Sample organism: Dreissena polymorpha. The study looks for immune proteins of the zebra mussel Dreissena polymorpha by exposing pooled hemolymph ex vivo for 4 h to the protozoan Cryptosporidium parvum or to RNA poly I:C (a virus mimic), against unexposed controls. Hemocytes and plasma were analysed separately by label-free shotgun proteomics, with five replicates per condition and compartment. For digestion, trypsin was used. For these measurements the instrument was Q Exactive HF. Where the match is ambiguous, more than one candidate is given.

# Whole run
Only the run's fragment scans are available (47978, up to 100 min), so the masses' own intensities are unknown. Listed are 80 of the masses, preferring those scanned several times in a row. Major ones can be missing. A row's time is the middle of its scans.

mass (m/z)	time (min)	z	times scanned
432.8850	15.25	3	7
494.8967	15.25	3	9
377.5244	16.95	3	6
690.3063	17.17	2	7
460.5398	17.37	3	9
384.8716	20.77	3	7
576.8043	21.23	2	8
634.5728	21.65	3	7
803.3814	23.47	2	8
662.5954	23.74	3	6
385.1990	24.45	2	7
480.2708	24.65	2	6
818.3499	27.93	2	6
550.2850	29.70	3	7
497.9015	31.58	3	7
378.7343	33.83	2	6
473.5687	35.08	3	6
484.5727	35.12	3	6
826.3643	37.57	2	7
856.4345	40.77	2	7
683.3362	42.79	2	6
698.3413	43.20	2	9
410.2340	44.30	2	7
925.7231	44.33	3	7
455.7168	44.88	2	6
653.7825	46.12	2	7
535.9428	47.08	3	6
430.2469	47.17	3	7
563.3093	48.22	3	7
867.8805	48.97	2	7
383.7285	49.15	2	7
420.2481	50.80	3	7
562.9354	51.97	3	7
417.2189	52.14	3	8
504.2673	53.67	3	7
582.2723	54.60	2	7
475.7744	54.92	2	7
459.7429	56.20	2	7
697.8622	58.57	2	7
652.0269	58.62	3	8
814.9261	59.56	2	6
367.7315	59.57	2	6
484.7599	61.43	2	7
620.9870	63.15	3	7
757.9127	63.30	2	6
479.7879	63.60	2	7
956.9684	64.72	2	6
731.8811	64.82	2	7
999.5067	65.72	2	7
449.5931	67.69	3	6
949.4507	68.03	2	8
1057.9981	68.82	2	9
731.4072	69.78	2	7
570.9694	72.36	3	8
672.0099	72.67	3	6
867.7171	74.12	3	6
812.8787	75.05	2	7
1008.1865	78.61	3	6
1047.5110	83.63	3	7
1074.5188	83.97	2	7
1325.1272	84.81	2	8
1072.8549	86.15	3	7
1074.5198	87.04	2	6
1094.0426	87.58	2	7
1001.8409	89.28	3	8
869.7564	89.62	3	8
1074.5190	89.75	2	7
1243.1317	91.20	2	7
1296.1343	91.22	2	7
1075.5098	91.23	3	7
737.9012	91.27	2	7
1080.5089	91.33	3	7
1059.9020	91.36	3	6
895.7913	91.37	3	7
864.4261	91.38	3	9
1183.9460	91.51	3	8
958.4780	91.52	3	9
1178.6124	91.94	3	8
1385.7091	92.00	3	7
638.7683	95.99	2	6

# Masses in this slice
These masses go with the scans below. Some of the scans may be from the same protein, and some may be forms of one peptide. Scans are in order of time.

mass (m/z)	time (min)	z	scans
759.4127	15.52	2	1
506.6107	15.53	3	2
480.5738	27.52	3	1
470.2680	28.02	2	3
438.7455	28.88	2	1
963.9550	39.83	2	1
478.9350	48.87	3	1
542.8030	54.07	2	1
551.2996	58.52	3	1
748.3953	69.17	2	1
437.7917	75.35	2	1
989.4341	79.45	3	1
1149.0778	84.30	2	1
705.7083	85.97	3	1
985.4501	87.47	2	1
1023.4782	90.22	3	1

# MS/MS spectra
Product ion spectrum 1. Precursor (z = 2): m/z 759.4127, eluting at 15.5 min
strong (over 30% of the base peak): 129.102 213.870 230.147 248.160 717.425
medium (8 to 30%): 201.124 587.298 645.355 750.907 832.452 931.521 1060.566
Peptide call: EVTKEVDGQGKVTK
Posterior probability: 90%
Alternatives: none found
From: Elongation factor 1-alpha (DPMN_070061, A0A9D3Z4Q3)
Peak assignments: y2 +TK = 248.160, y7 = 717.425, y8 +D = 832.452, y9 +V = 931.521, y10 +E = 1060.566, y12++ +TK = 645.355, b5 = 587.298, y1-H2O = 129.102, y2-H2O = 230.147, a2 = 201.124

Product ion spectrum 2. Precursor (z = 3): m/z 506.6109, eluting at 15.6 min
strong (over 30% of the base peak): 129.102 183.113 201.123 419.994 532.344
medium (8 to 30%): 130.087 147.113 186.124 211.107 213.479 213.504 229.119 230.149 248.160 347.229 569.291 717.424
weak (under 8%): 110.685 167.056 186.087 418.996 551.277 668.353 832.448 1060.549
Same neutral mass as scan 1, in a different charge state and at about the same time. Shared peaks include that scan's y2, y7 and y8.
Peptide call: EVTKEVDGQGKVTK
Posterior probability: 99%
Alternatives: none found
From: Elongation factor 1-alpha (DPMN_070061, A0A9D3Z4Q3)
Peak assignments: y1 +K = 147.113, y2 +T = 248.160, y3 +V = 347.229, y5 +GK = 532.344, y7 +GQ = 717.424, y8 +D = 832.448, b2 +EV = 229.119, y1-H2O = 129.102, y1-NH3 = 130.087, y2-H2O = 230.149, b2-H2O = 211.107, b5-H2O = 569.291, a2 = 201.123, int(GQ) = 186.087, int(GK) = 186.124

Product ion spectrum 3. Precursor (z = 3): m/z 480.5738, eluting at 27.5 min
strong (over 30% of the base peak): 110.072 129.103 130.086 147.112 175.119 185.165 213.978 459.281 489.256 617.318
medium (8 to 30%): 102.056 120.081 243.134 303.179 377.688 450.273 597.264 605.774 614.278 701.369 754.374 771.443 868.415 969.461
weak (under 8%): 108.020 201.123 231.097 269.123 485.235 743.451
Peptide call: VIEETNHQWQR
Posterior probability: 99%
Alternatives: none found
From: Inorganic pyrophosphatase (DPMN_024284, A0A9D4LPG1)
Peak assignments: y1 +R = 175.119, y2 +Q = 303.179, y3 +W = 489.256, y4 +Q = 617.318, y5 +H = 754.374, y5++ = 377.688, y6 +N = 868.415, y7 +T = 969.461, y7++ = 485.235, y9++ +EE = 614.278, a2 = 185.165, int(ET) = 231.097, int(IE) = 243.134, imm. E = 102.056, imm. H = 110.072

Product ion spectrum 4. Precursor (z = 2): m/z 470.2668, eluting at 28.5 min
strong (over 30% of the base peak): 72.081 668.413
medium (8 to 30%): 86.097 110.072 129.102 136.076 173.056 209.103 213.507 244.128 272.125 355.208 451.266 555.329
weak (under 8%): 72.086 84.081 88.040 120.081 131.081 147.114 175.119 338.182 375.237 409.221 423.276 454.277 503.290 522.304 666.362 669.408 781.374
Peptide call: DGVLTVHAK
Posterior probability: 99%
Alternatives: none found
From: SHSP domain-containing protein (DPMN_089062, A0A9D4KV85)
Peak assignments: y1 +K = 147.114, y3 +HA = 355.208, y4 +V = 454.277, y5 +T = 555.329, y6 +L = 668.413, b2 +DG = 173.056, b3 +V = 272.125, y1-H2O = 129.102, y3-NH3 = 338.182, y7-H2O++ = 375.237, a1 = 88.040, a3 = 244.128, int(HA) = 209.103, int(TVHA) = 409.221, int(LTVH) = 451.266, imm. V = 72.081, imm. K-NH3 = 84.081, imm. L/I = 86.097, imm. H = 110.072

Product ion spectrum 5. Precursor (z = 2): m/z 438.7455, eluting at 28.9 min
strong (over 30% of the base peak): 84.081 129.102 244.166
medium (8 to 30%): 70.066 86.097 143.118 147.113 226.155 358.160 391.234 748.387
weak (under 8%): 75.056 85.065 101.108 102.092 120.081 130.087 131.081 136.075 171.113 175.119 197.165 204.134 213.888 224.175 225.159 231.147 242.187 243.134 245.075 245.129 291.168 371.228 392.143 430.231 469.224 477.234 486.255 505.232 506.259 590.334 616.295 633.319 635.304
Peptide call: KLEDFPK
Posterior probability: 99%
Alternatives: none found
From: Elongation factor 1-alpha (DPMN_070061, A0A9D3Z4Q3)
Peak assignments: y1 +K = 147.113, y2 +P = 244.166, y3 +F = 391.234, y4 +D = 506.259, y5 +E = 635.304, y6 +L = 748.387, b2 +KL = 242.187, b3 +E = 371.228, b4 +D = 486.255, b5 +F = 633.319, y1-H2O = 129.102, y1-NH3 = 130.087, y2-H2O = 226.155, b2-H2O = 224.175, b2-NH3 = 225.159, b4-NH3 = 469.224, b5-NH3 = 616.295, a1 = 101.108, prec-NH3++ = 430.231, int(LE) = 243.134, int(ED) = 245.075, int(FP) = 245.129, int(LED) = 358.160, int(EDF) = 392.143, int(LEDF) = 505.232, imm. P = 70.066, imm. K-NH3 = 84.081, imm. L/I = 86.097, imm. F = 120.081

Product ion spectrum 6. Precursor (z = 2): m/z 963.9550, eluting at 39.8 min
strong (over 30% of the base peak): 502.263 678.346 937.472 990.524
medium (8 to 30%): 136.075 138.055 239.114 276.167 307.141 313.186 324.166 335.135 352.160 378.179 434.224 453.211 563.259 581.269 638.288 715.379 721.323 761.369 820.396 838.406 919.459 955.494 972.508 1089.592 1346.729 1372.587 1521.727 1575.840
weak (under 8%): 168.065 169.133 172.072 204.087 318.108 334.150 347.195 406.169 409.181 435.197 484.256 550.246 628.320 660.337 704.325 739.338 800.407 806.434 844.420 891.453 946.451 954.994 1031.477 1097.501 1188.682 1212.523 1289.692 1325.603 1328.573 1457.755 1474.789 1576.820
Peptide call: NGYAPVLDC[Carbamidomethyl]HTAHIAC[Carbamidomethyl]K
Posterior probability: 99%
Alternatives: none found
From: Elongation factor 1-alpha (DPMN_070061, A0A9D3Z4Q3)
Peak assignments: y2 +C[Carbamidomethyl]K = 307.141, y3 +A = 378.179, y5 +HI = 628.320, y7 +TA = 800.407, y8 +H = 937.472, y9 +C[Carbamidomethyl] = 1097.501, y10 +D = 1212.523, y11 +L = 1325.603, y13 +PV = 1521.727, y13++ = 761.369, b2 +NG = 172.072, b3 +Y = 335.135, b4 +A = 406.169, b7 +PVL = 715.379, y8-H2O = 919.459, y12-NH3++ = 704.325, b3-NH3 = 318.108, imm. Y = 136.075

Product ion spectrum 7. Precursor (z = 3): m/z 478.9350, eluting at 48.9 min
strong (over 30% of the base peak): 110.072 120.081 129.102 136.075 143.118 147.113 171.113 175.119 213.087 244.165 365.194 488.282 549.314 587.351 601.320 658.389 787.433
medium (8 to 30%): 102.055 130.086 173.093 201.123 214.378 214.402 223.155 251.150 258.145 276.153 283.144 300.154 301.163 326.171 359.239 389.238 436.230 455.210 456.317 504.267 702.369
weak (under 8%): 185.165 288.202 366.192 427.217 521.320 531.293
Peptide call: INHIAIATPDIEK
Posterior probability: 99%
Alternatives: none found
From: Methylmalonyl-CoA epimerase, mitochondrial (DPMN_103368, A0A9D4H9N2)
Peak assignments: y1 +K = 147.113, y2 +E = 276.153, y3 +I = 389.238, y4 +D = 504.267, y5 +P = 601.320, y5++ = 301.163, y6 +T = 702.369, b3 +INH = 365.194, b5 +IA = 549.314, y1-H2O = 129.102, y1-NH3 = 130.086, y2-H2O = 258.145, a5 = 521.320, int(PDI) = 326.171, int(TPDI) = 427.217, int(NHIA) = 436.230, int(PDIE) = 455.210, imm. E = 102.055, imm. H = 110.072

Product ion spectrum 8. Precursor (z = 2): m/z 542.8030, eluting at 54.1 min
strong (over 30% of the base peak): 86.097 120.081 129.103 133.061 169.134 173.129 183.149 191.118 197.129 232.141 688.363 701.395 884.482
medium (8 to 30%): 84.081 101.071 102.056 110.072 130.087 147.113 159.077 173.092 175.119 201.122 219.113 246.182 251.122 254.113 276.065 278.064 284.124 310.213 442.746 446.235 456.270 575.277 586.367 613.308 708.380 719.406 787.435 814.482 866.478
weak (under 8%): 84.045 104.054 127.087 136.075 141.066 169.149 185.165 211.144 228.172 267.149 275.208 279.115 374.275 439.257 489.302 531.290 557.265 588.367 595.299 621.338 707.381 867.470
Peptide call: TVPVLEVDGR
Posterior probability: 99%
Alternatives: none found
From: Glutathione S-transferase (DPMN_004069, A0A9D4RVK1)
Peak assignments: y1 +R = 175.119, y2 +G = 232.141, y4 +VD = 446.235, y5 +E = 575.277, y6 +L = 688.363, y7 +V = 787.435, y8 +P = 884.482, y8++ = 442.746, b2 +TV = 201.122, y5-H2O = 557.265, y8-H2O = 866.478, y8-NH3 = 867.470, a2 = 173.129, int(PVL) = 310.213, int(PVLE) = 439.257, imm. E-H2O = 84.045, imm. L/I = 86.097, imm. E = 102.056

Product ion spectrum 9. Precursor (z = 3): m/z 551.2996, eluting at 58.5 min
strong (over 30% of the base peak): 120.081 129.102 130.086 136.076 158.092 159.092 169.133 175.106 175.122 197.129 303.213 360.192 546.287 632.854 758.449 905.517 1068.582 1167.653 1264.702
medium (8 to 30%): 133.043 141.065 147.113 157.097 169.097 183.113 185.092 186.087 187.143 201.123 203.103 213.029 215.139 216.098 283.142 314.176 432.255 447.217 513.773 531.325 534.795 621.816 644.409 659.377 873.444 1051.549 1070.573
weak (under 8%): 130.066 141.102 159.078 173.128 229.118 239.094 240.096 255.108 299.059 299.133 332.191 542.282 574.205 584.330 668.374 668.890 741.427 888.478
Peptide call: TTNAPVYFNLVEKR
Posterior probability: 99%
Alternatives: none found
From: Glutathione S-transferase (DPMN_004069, A0A9D4RVK1)
Peak assignments: y1 +R = 175.122, y2 +K = 303.213, y3 +E = 432.255, y4 +V = 531.325, y5 +L = 644.409, y6 +N = 758.449, y7 +F = 905.517, y8 +Y = 1068.582, y8++ = 534.795, y9 +V = 1167.653, y9++ = 584.330, y10 +P = 1264.702, y10++ = 632.854, y11++ +A = 668.374, b2 +TT = 203.103, y1-NH3 = 158.092, y6-NH3 = 741.427, y8-NH3 = 1051.549, b2-H2O = 185.092, b3-H2O = 299.133, a2 = 175.106, int(AP-CO) = 141.102, int(AP) = 169.097, int(PV-CO) = 169.133, int(NA) = 186.087, int(PV) = 197.129, int(VE-CO) = 201.123, int(TN) = 216.098, int(VE) = 229.118, int(NAP) = 283.142, int(PVY) = 360.192, imm. F = 120.081, imm. Y = 136.076

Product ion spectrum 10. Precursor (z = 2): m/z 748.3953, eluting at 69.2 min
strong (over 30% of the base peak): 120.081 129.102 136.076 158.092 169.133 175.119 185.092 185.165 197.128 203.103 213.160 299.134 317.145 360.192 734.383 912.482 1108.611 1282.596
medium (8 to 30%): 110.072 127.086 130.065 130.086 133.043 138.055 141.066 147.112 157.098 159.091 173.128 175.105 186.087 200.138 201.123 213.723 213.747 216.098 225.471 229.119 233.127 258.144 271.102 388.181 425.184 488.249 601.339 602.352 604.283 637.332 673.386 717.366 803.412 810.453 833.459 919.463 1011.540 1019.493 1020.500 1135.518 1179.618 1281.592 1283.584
Relative to scan 9, the neutral mass is about 156.10 Da lighter. Shared peaks include scan 9's b2. Moved by the same mass: scan 9's y2 to 147.112 (y1 here), y6 to 602.352 (y5 here), y8 to 912.482 (y7 here), y9 to 1011.540 (y8 here), y10 to 1108.611 (y9 here).
Peptide call: TTNAPVYFNLVEK
Posterior probability: 99%
Alternatives: none found
From: Glutathione S-transferase (DPMN_004069, A0A9D4RVK1)
Peak assignments: y1 +K = 147.112, y5 = 602.352, y7 +YF = 912.482, y8 +V = 1011.540, y9 +P = 1108.611, b2 +TT = 203.103, b3 +N = 317.145, b4 +A = 388.181, y1-H2O = 129.102, y1-NH3 = 130.086, y2-H2O = 258.144, b2-H2O = 185.092, b3-H2O = 299.134, a2 = 175.105, int(PVY) = 360.192, int(YFN) = 425.184, int(PVYFNL) = 734.383, imm. F = 120.081, imm. Y = 136.076
Likely also present: VIFDTDMALQANR (2+, m/z 747.38): y1 = 175.119, b2 = 213.160, y5 = 601.339, y7 = 803.412, y9 = 1019.493, y11 = 1281.592

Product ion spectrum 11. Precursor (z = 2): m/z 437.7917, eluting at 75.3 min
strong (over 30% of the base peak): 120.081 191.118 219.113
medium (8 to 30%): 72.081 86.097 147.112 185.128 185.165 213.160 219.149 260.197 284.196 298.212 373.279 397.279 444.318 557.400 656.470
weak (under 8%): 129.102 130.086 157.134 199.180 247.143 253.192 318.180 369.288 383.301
Peptide call: AFVIALIK
Posterior probability: 99%
Alternatives: none found
From: C3/C5 convertase (DPMN_153623, A0A9D4J8F0)
Peak assignments: y1 +K = 147.112, y2 +I = 260.197, y3 +L = 373.279, y4 +A = 444.318, y5 +I = 557.400, y6 +V = 656.470, b2 +AF = 219.113, b3 +V = 318.180, y1-H2O = 129.102, y1-NH3 = 130.086, a2 = 191.118, int(IA-CO) = 157.134, int(IA) = 185.128, int(VI-CO) = 185.165, int(VI) = 213.160, int(FV-CO) = 219.149, int(FV) = 247.143, int(VIA) = 284.196, int(IAL) = 298.212, int(VIAL) = 397.279, imm. V = 72.081, imm. L/I = 86.097, imm. F = 120.081

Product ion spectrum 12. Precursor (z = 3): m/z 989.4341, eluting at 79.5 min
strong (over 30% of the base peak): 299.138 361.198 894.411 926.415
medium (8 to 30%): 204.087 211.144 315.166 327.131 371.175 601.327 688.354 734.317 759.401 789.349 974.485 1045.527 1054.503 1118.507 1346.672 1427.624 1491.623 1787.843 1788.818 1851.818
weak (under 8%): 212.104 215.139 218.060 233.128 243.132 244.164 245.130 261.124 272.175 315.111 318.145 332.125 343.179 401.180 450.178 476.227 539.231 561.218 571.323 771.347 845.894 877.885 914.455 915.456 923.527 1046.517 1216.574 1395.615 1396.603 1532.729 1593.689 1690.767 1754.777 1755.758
Peptide call: YYPLC[Carbamidomethyl]GPYTPPGGFYDGM[Oxidation]FYKDWR
Posterior probability: 90%
Alternatives: none found
From: Fibrinogen C-terminal domain-containing protein (DPMN_129865, A0A9D4H1Y3)
Peak assignments: y2 +WR = 361.198, y3 +D = 476.227, y6 +FYK = 914.455, y8 +GM[Oxidation] = 1118.507, y10 +YD = 1396.603, y14 = 1754.777, y14++ = 877.885, y15 +P = 1851.818, y15++ = 926.415, b2 +YY = 327.131, y14-CH4SO = 1690.767, y15-CH4SO++ = 894.411, a2 = 299.138, int(PGG) = 212.104, int(C[Carbamidomethyl]GP) = 315.111, int(GPY) = 318.145, int(PLC[Carbamidomethyl]) = 371.175, y6 iso1 = 915.456

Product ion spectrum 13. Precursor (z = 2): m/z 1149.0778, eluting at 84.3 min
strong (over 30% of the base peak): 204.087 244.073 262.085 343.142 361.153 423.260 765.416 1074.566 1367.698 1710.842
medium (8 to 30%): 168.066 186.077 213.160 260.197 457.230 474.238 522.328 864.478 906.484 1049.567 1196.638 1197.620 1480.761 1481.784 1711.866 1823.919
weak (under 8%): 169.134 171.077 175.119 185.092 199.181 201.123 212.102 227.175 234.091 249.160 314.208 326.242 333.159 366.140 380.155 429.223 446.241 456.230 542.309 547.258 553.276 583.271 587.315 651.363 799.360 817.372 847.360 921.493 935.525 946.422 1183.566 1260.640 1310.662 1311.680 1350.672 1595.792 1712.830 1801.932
Peptide call: C[Carbamidomethyl]TVLLDDIGNFNAVNEVYLK
Posterior probability: 99%
Alternatives: none found
From: Uncharacterized protein (DPMN_085484, A0A9D4BCX6)
Peak assignments: y2 +LK = 260.197, y3 +Y = 423.260, y4 +V = 522.328, y5 +E = 651.363, y6 +N = 765.416, y7 +V = 864.478, y8 +A = 935.525, y9 +N = 1049.567, y10 +F = 1196.638, y11 +N = 1310.662, y12 +G = 1367.698, y13 +I = 1480.761, y14 +D = 1595.792, y15 +D = 1710.842, y16 +L = 1823.919, b2 +C[Carbamidomethyl]T = 262.085, b3 +V = 361.153, b4 +L = 474.238, b5 +L = 587.315, b7 +DD = 817.372, y12-NH3 = 1350.672, b2-H2O = 244.073, b3-H2O = 343.142, b4-H2O = 456.230, b7-H2O = 799.360, a2 = 234.091, a3 = 333.159, a4 = 446.241, int(LL-CO) = 199.181, int(TV) = 201.123, int(VL) = 213.160, int(LL) = 227.175, int(TVL) = 314.208, int(VLL) = 326.242, int(LLDD) = 457.230

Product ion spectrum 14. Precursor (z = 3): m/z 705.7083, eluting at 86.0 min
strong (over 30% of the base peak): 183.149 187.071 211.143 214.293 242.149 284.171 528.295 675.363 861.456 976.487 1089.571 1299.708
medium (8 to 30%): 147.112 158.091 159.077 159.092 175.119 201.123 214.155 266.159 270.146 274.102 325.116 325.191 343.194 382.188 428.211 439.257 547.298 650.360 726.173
Peptide call: ADSSLQLTPIIDSVFPFHK
Posterior probability: 99%
Alternatives: none found
From: Enoyl reductase (ER) domain-containing protein (DPMN_055723, A0A9D4HSY8)
Peak assignments: y1 +K = 147.112, y2 +H = 284.171, y4 +PF = 528.295, y5 +F = 675.363, y7 +SV = 861.456, y8 +D = 976.487, y9 +I = 1089.571, y11 +PI = 1299.708, y11++ = 650.360, b2 +AD = 187.071, b3 +S = 274.102, y2-H2O = 266.159, a2 = 159.077, int(PI-CO) = 183.149, int(SL) = 201.123, int(PI) = 211.143, int(LQ-CO) = 214.155, int(LQ) = 242.149, int(QLT) = 343.194, int(PFH) = 382.188, int(PIID) = 439.257

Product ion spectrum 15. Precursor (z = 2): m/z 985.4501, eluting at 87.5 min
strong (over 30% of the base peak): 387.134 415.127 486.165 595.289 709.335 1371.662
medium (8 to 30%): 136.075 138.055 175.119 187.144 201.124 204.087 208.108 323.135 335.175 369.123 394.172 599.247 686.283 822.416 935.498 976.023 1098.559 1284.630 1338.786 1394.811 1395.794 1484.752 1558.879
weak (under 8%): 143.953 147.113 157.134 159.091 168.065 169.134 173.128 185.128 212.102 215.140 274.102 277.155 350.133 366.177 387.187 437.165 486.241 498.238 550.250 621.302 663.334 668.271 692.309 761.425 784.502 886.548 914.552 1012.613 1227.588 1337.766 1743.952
Peptide call: no confident match

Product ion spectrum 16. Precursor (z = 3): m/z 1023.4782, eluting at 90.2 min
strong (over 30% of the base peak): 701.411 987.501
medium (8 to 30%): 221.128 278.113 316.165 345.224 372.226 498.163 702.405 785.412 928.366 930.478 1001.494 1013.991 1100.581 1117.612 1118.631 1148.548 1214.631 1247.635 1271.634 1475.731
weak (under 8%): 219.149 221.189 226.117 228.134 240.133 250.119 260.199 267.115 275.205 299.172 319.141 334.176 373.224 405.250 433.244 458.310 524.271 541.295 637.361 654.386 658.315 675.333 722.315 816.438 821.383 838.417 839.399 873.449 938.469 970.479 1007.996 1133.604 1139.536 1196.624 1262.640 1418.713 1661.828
Peptide call: VSFVQNYYNYEWGFGNIGGGDGWLGLR
Posterior probability: 99%
Alternatives: none found
From: Fibrinogen C-terminal domain-containing protein (DPMN_129865, A0A9D4H1Y3)
Peak assignments: y3 +GLR = 345.224, y4 +L = 458.310, y6 +GW = 701.411, y7 +D = 816.438, y8 +G = 873.449, y9 +G = 930.478, y10 +G = 987.501, y11 +I = 1100.581, y12 +N = 1214.631, y13 +G = 1271.634, y14 +F = 1418.713, y15 +G = 1475.731, y16 +W = 1661.828, b3 +VSF = 334.176, b4 +V = 433.244, b6 +QN = 675.333, b7 +Y = 838.417, y10-NH3 = 970.479, y12-H2O = 1196.624, b3-H2O = 316.165, b6-NH3 = 658.315, b7-NH3 = 821.383, a4 = 405.250, int(VQ) = 228.134, int(NY-CO) = 250.119, int(NY) = 278.113, int(FGN) = 319.141

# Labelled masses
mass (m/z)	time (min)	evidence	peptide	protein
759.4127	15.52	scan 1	EVTKEVDGQGKVTK	Elongation factor 1-alpha (A0A9D3Z4Q3)
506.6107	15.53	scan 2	EVTKEVDGQGKVTK	Elongation factor 1-alpha (A0A9D3Z4Q3)
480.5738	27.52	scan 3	VIEETNHQWQR	Inorganic pyrophosphatase (A0A9D4LPG1)
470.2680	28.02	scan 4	DGVLTVHAK	SHSP domain-containing protein (A0A9D4KV85)
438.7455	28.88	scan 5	KLEDFPK	Elongation factor 1-alpha (A0A9D3Z4Q3)
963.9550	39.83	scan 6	NGYAPVLDC[Carbamidomethyl]HTAHIAC[Carbamidomethyl]K	Elongation factor 1-alpha (A0A9D3Z4Q3)
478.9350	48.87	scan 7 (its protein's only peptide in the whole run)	INHIAIATPDIEK	Methylmalonyl-CoA epimerase, mitochondrial (A0A9D4H9N2) (rests on one peptide)
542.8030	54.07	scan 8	TVPVLEVDGR	Glutathione S-transferase (A0A9D4RVK1)
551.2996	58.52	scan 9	TTNAPVYFNLVEKR	Glutathione S-transferase (A0A9D4RVK1)
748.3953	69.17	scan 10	TTNAPVYFNLVEK	Glutathione S-transferase (A0A9D4RVK1)
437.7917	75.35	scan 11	AFVIALIK	C3/C5 convertase (A0A9D4J8F0)
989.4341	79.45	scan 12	YYPLC[Carbamidomethyl]GPYTPPGGFYDGM[Oxidation]FYKDWR	Fibrinogen C-terminal domain-containing protein (A0A9D4H1Y3)
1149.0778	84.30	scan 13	C[Carbamidomethyl]TVLLDDIGNFNAVNEVYLK	Uncharacterized protein (A0A9D4BCX6)
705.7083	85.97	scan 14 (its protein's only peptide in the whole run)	ADSSLQLTPIIDSVFPFHK	Enoyl reductase (ER) domain-containing protein (A0A9D4HSY8) (rests on one peptide)
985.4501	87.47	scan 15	unassigned	-
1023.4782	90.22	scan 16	VSFVQNYYNYEWGFGNIGGGDGWLGLR	Fibrinogen C-terminal domain-containing protein (A0A9D4H1Y3)

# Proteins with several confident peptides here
- Scans 1, 2, 5 and 6: 3 peptides of Elongation factor 1-alpha (DPMN_070061, A0A9D3Z4Q3). These scans cover residues 355-371, 386-392 and 440-453 of its 459 residues.
- Scans 8, 9 and 10: 3 peptides of Glutathione S-transferase (DPMN_004069, A0A9D4RVK1). These scans cover residues 50-59 and 124-137 of its 210 residues.
- Scans 12 and 16: 2 peptides of Fibrinogen C-terminal domain-containing protein (DPMN_129865, A0A9D4H1Y3). These scans cover residues 103-129 and 228-251 of its 267 residues.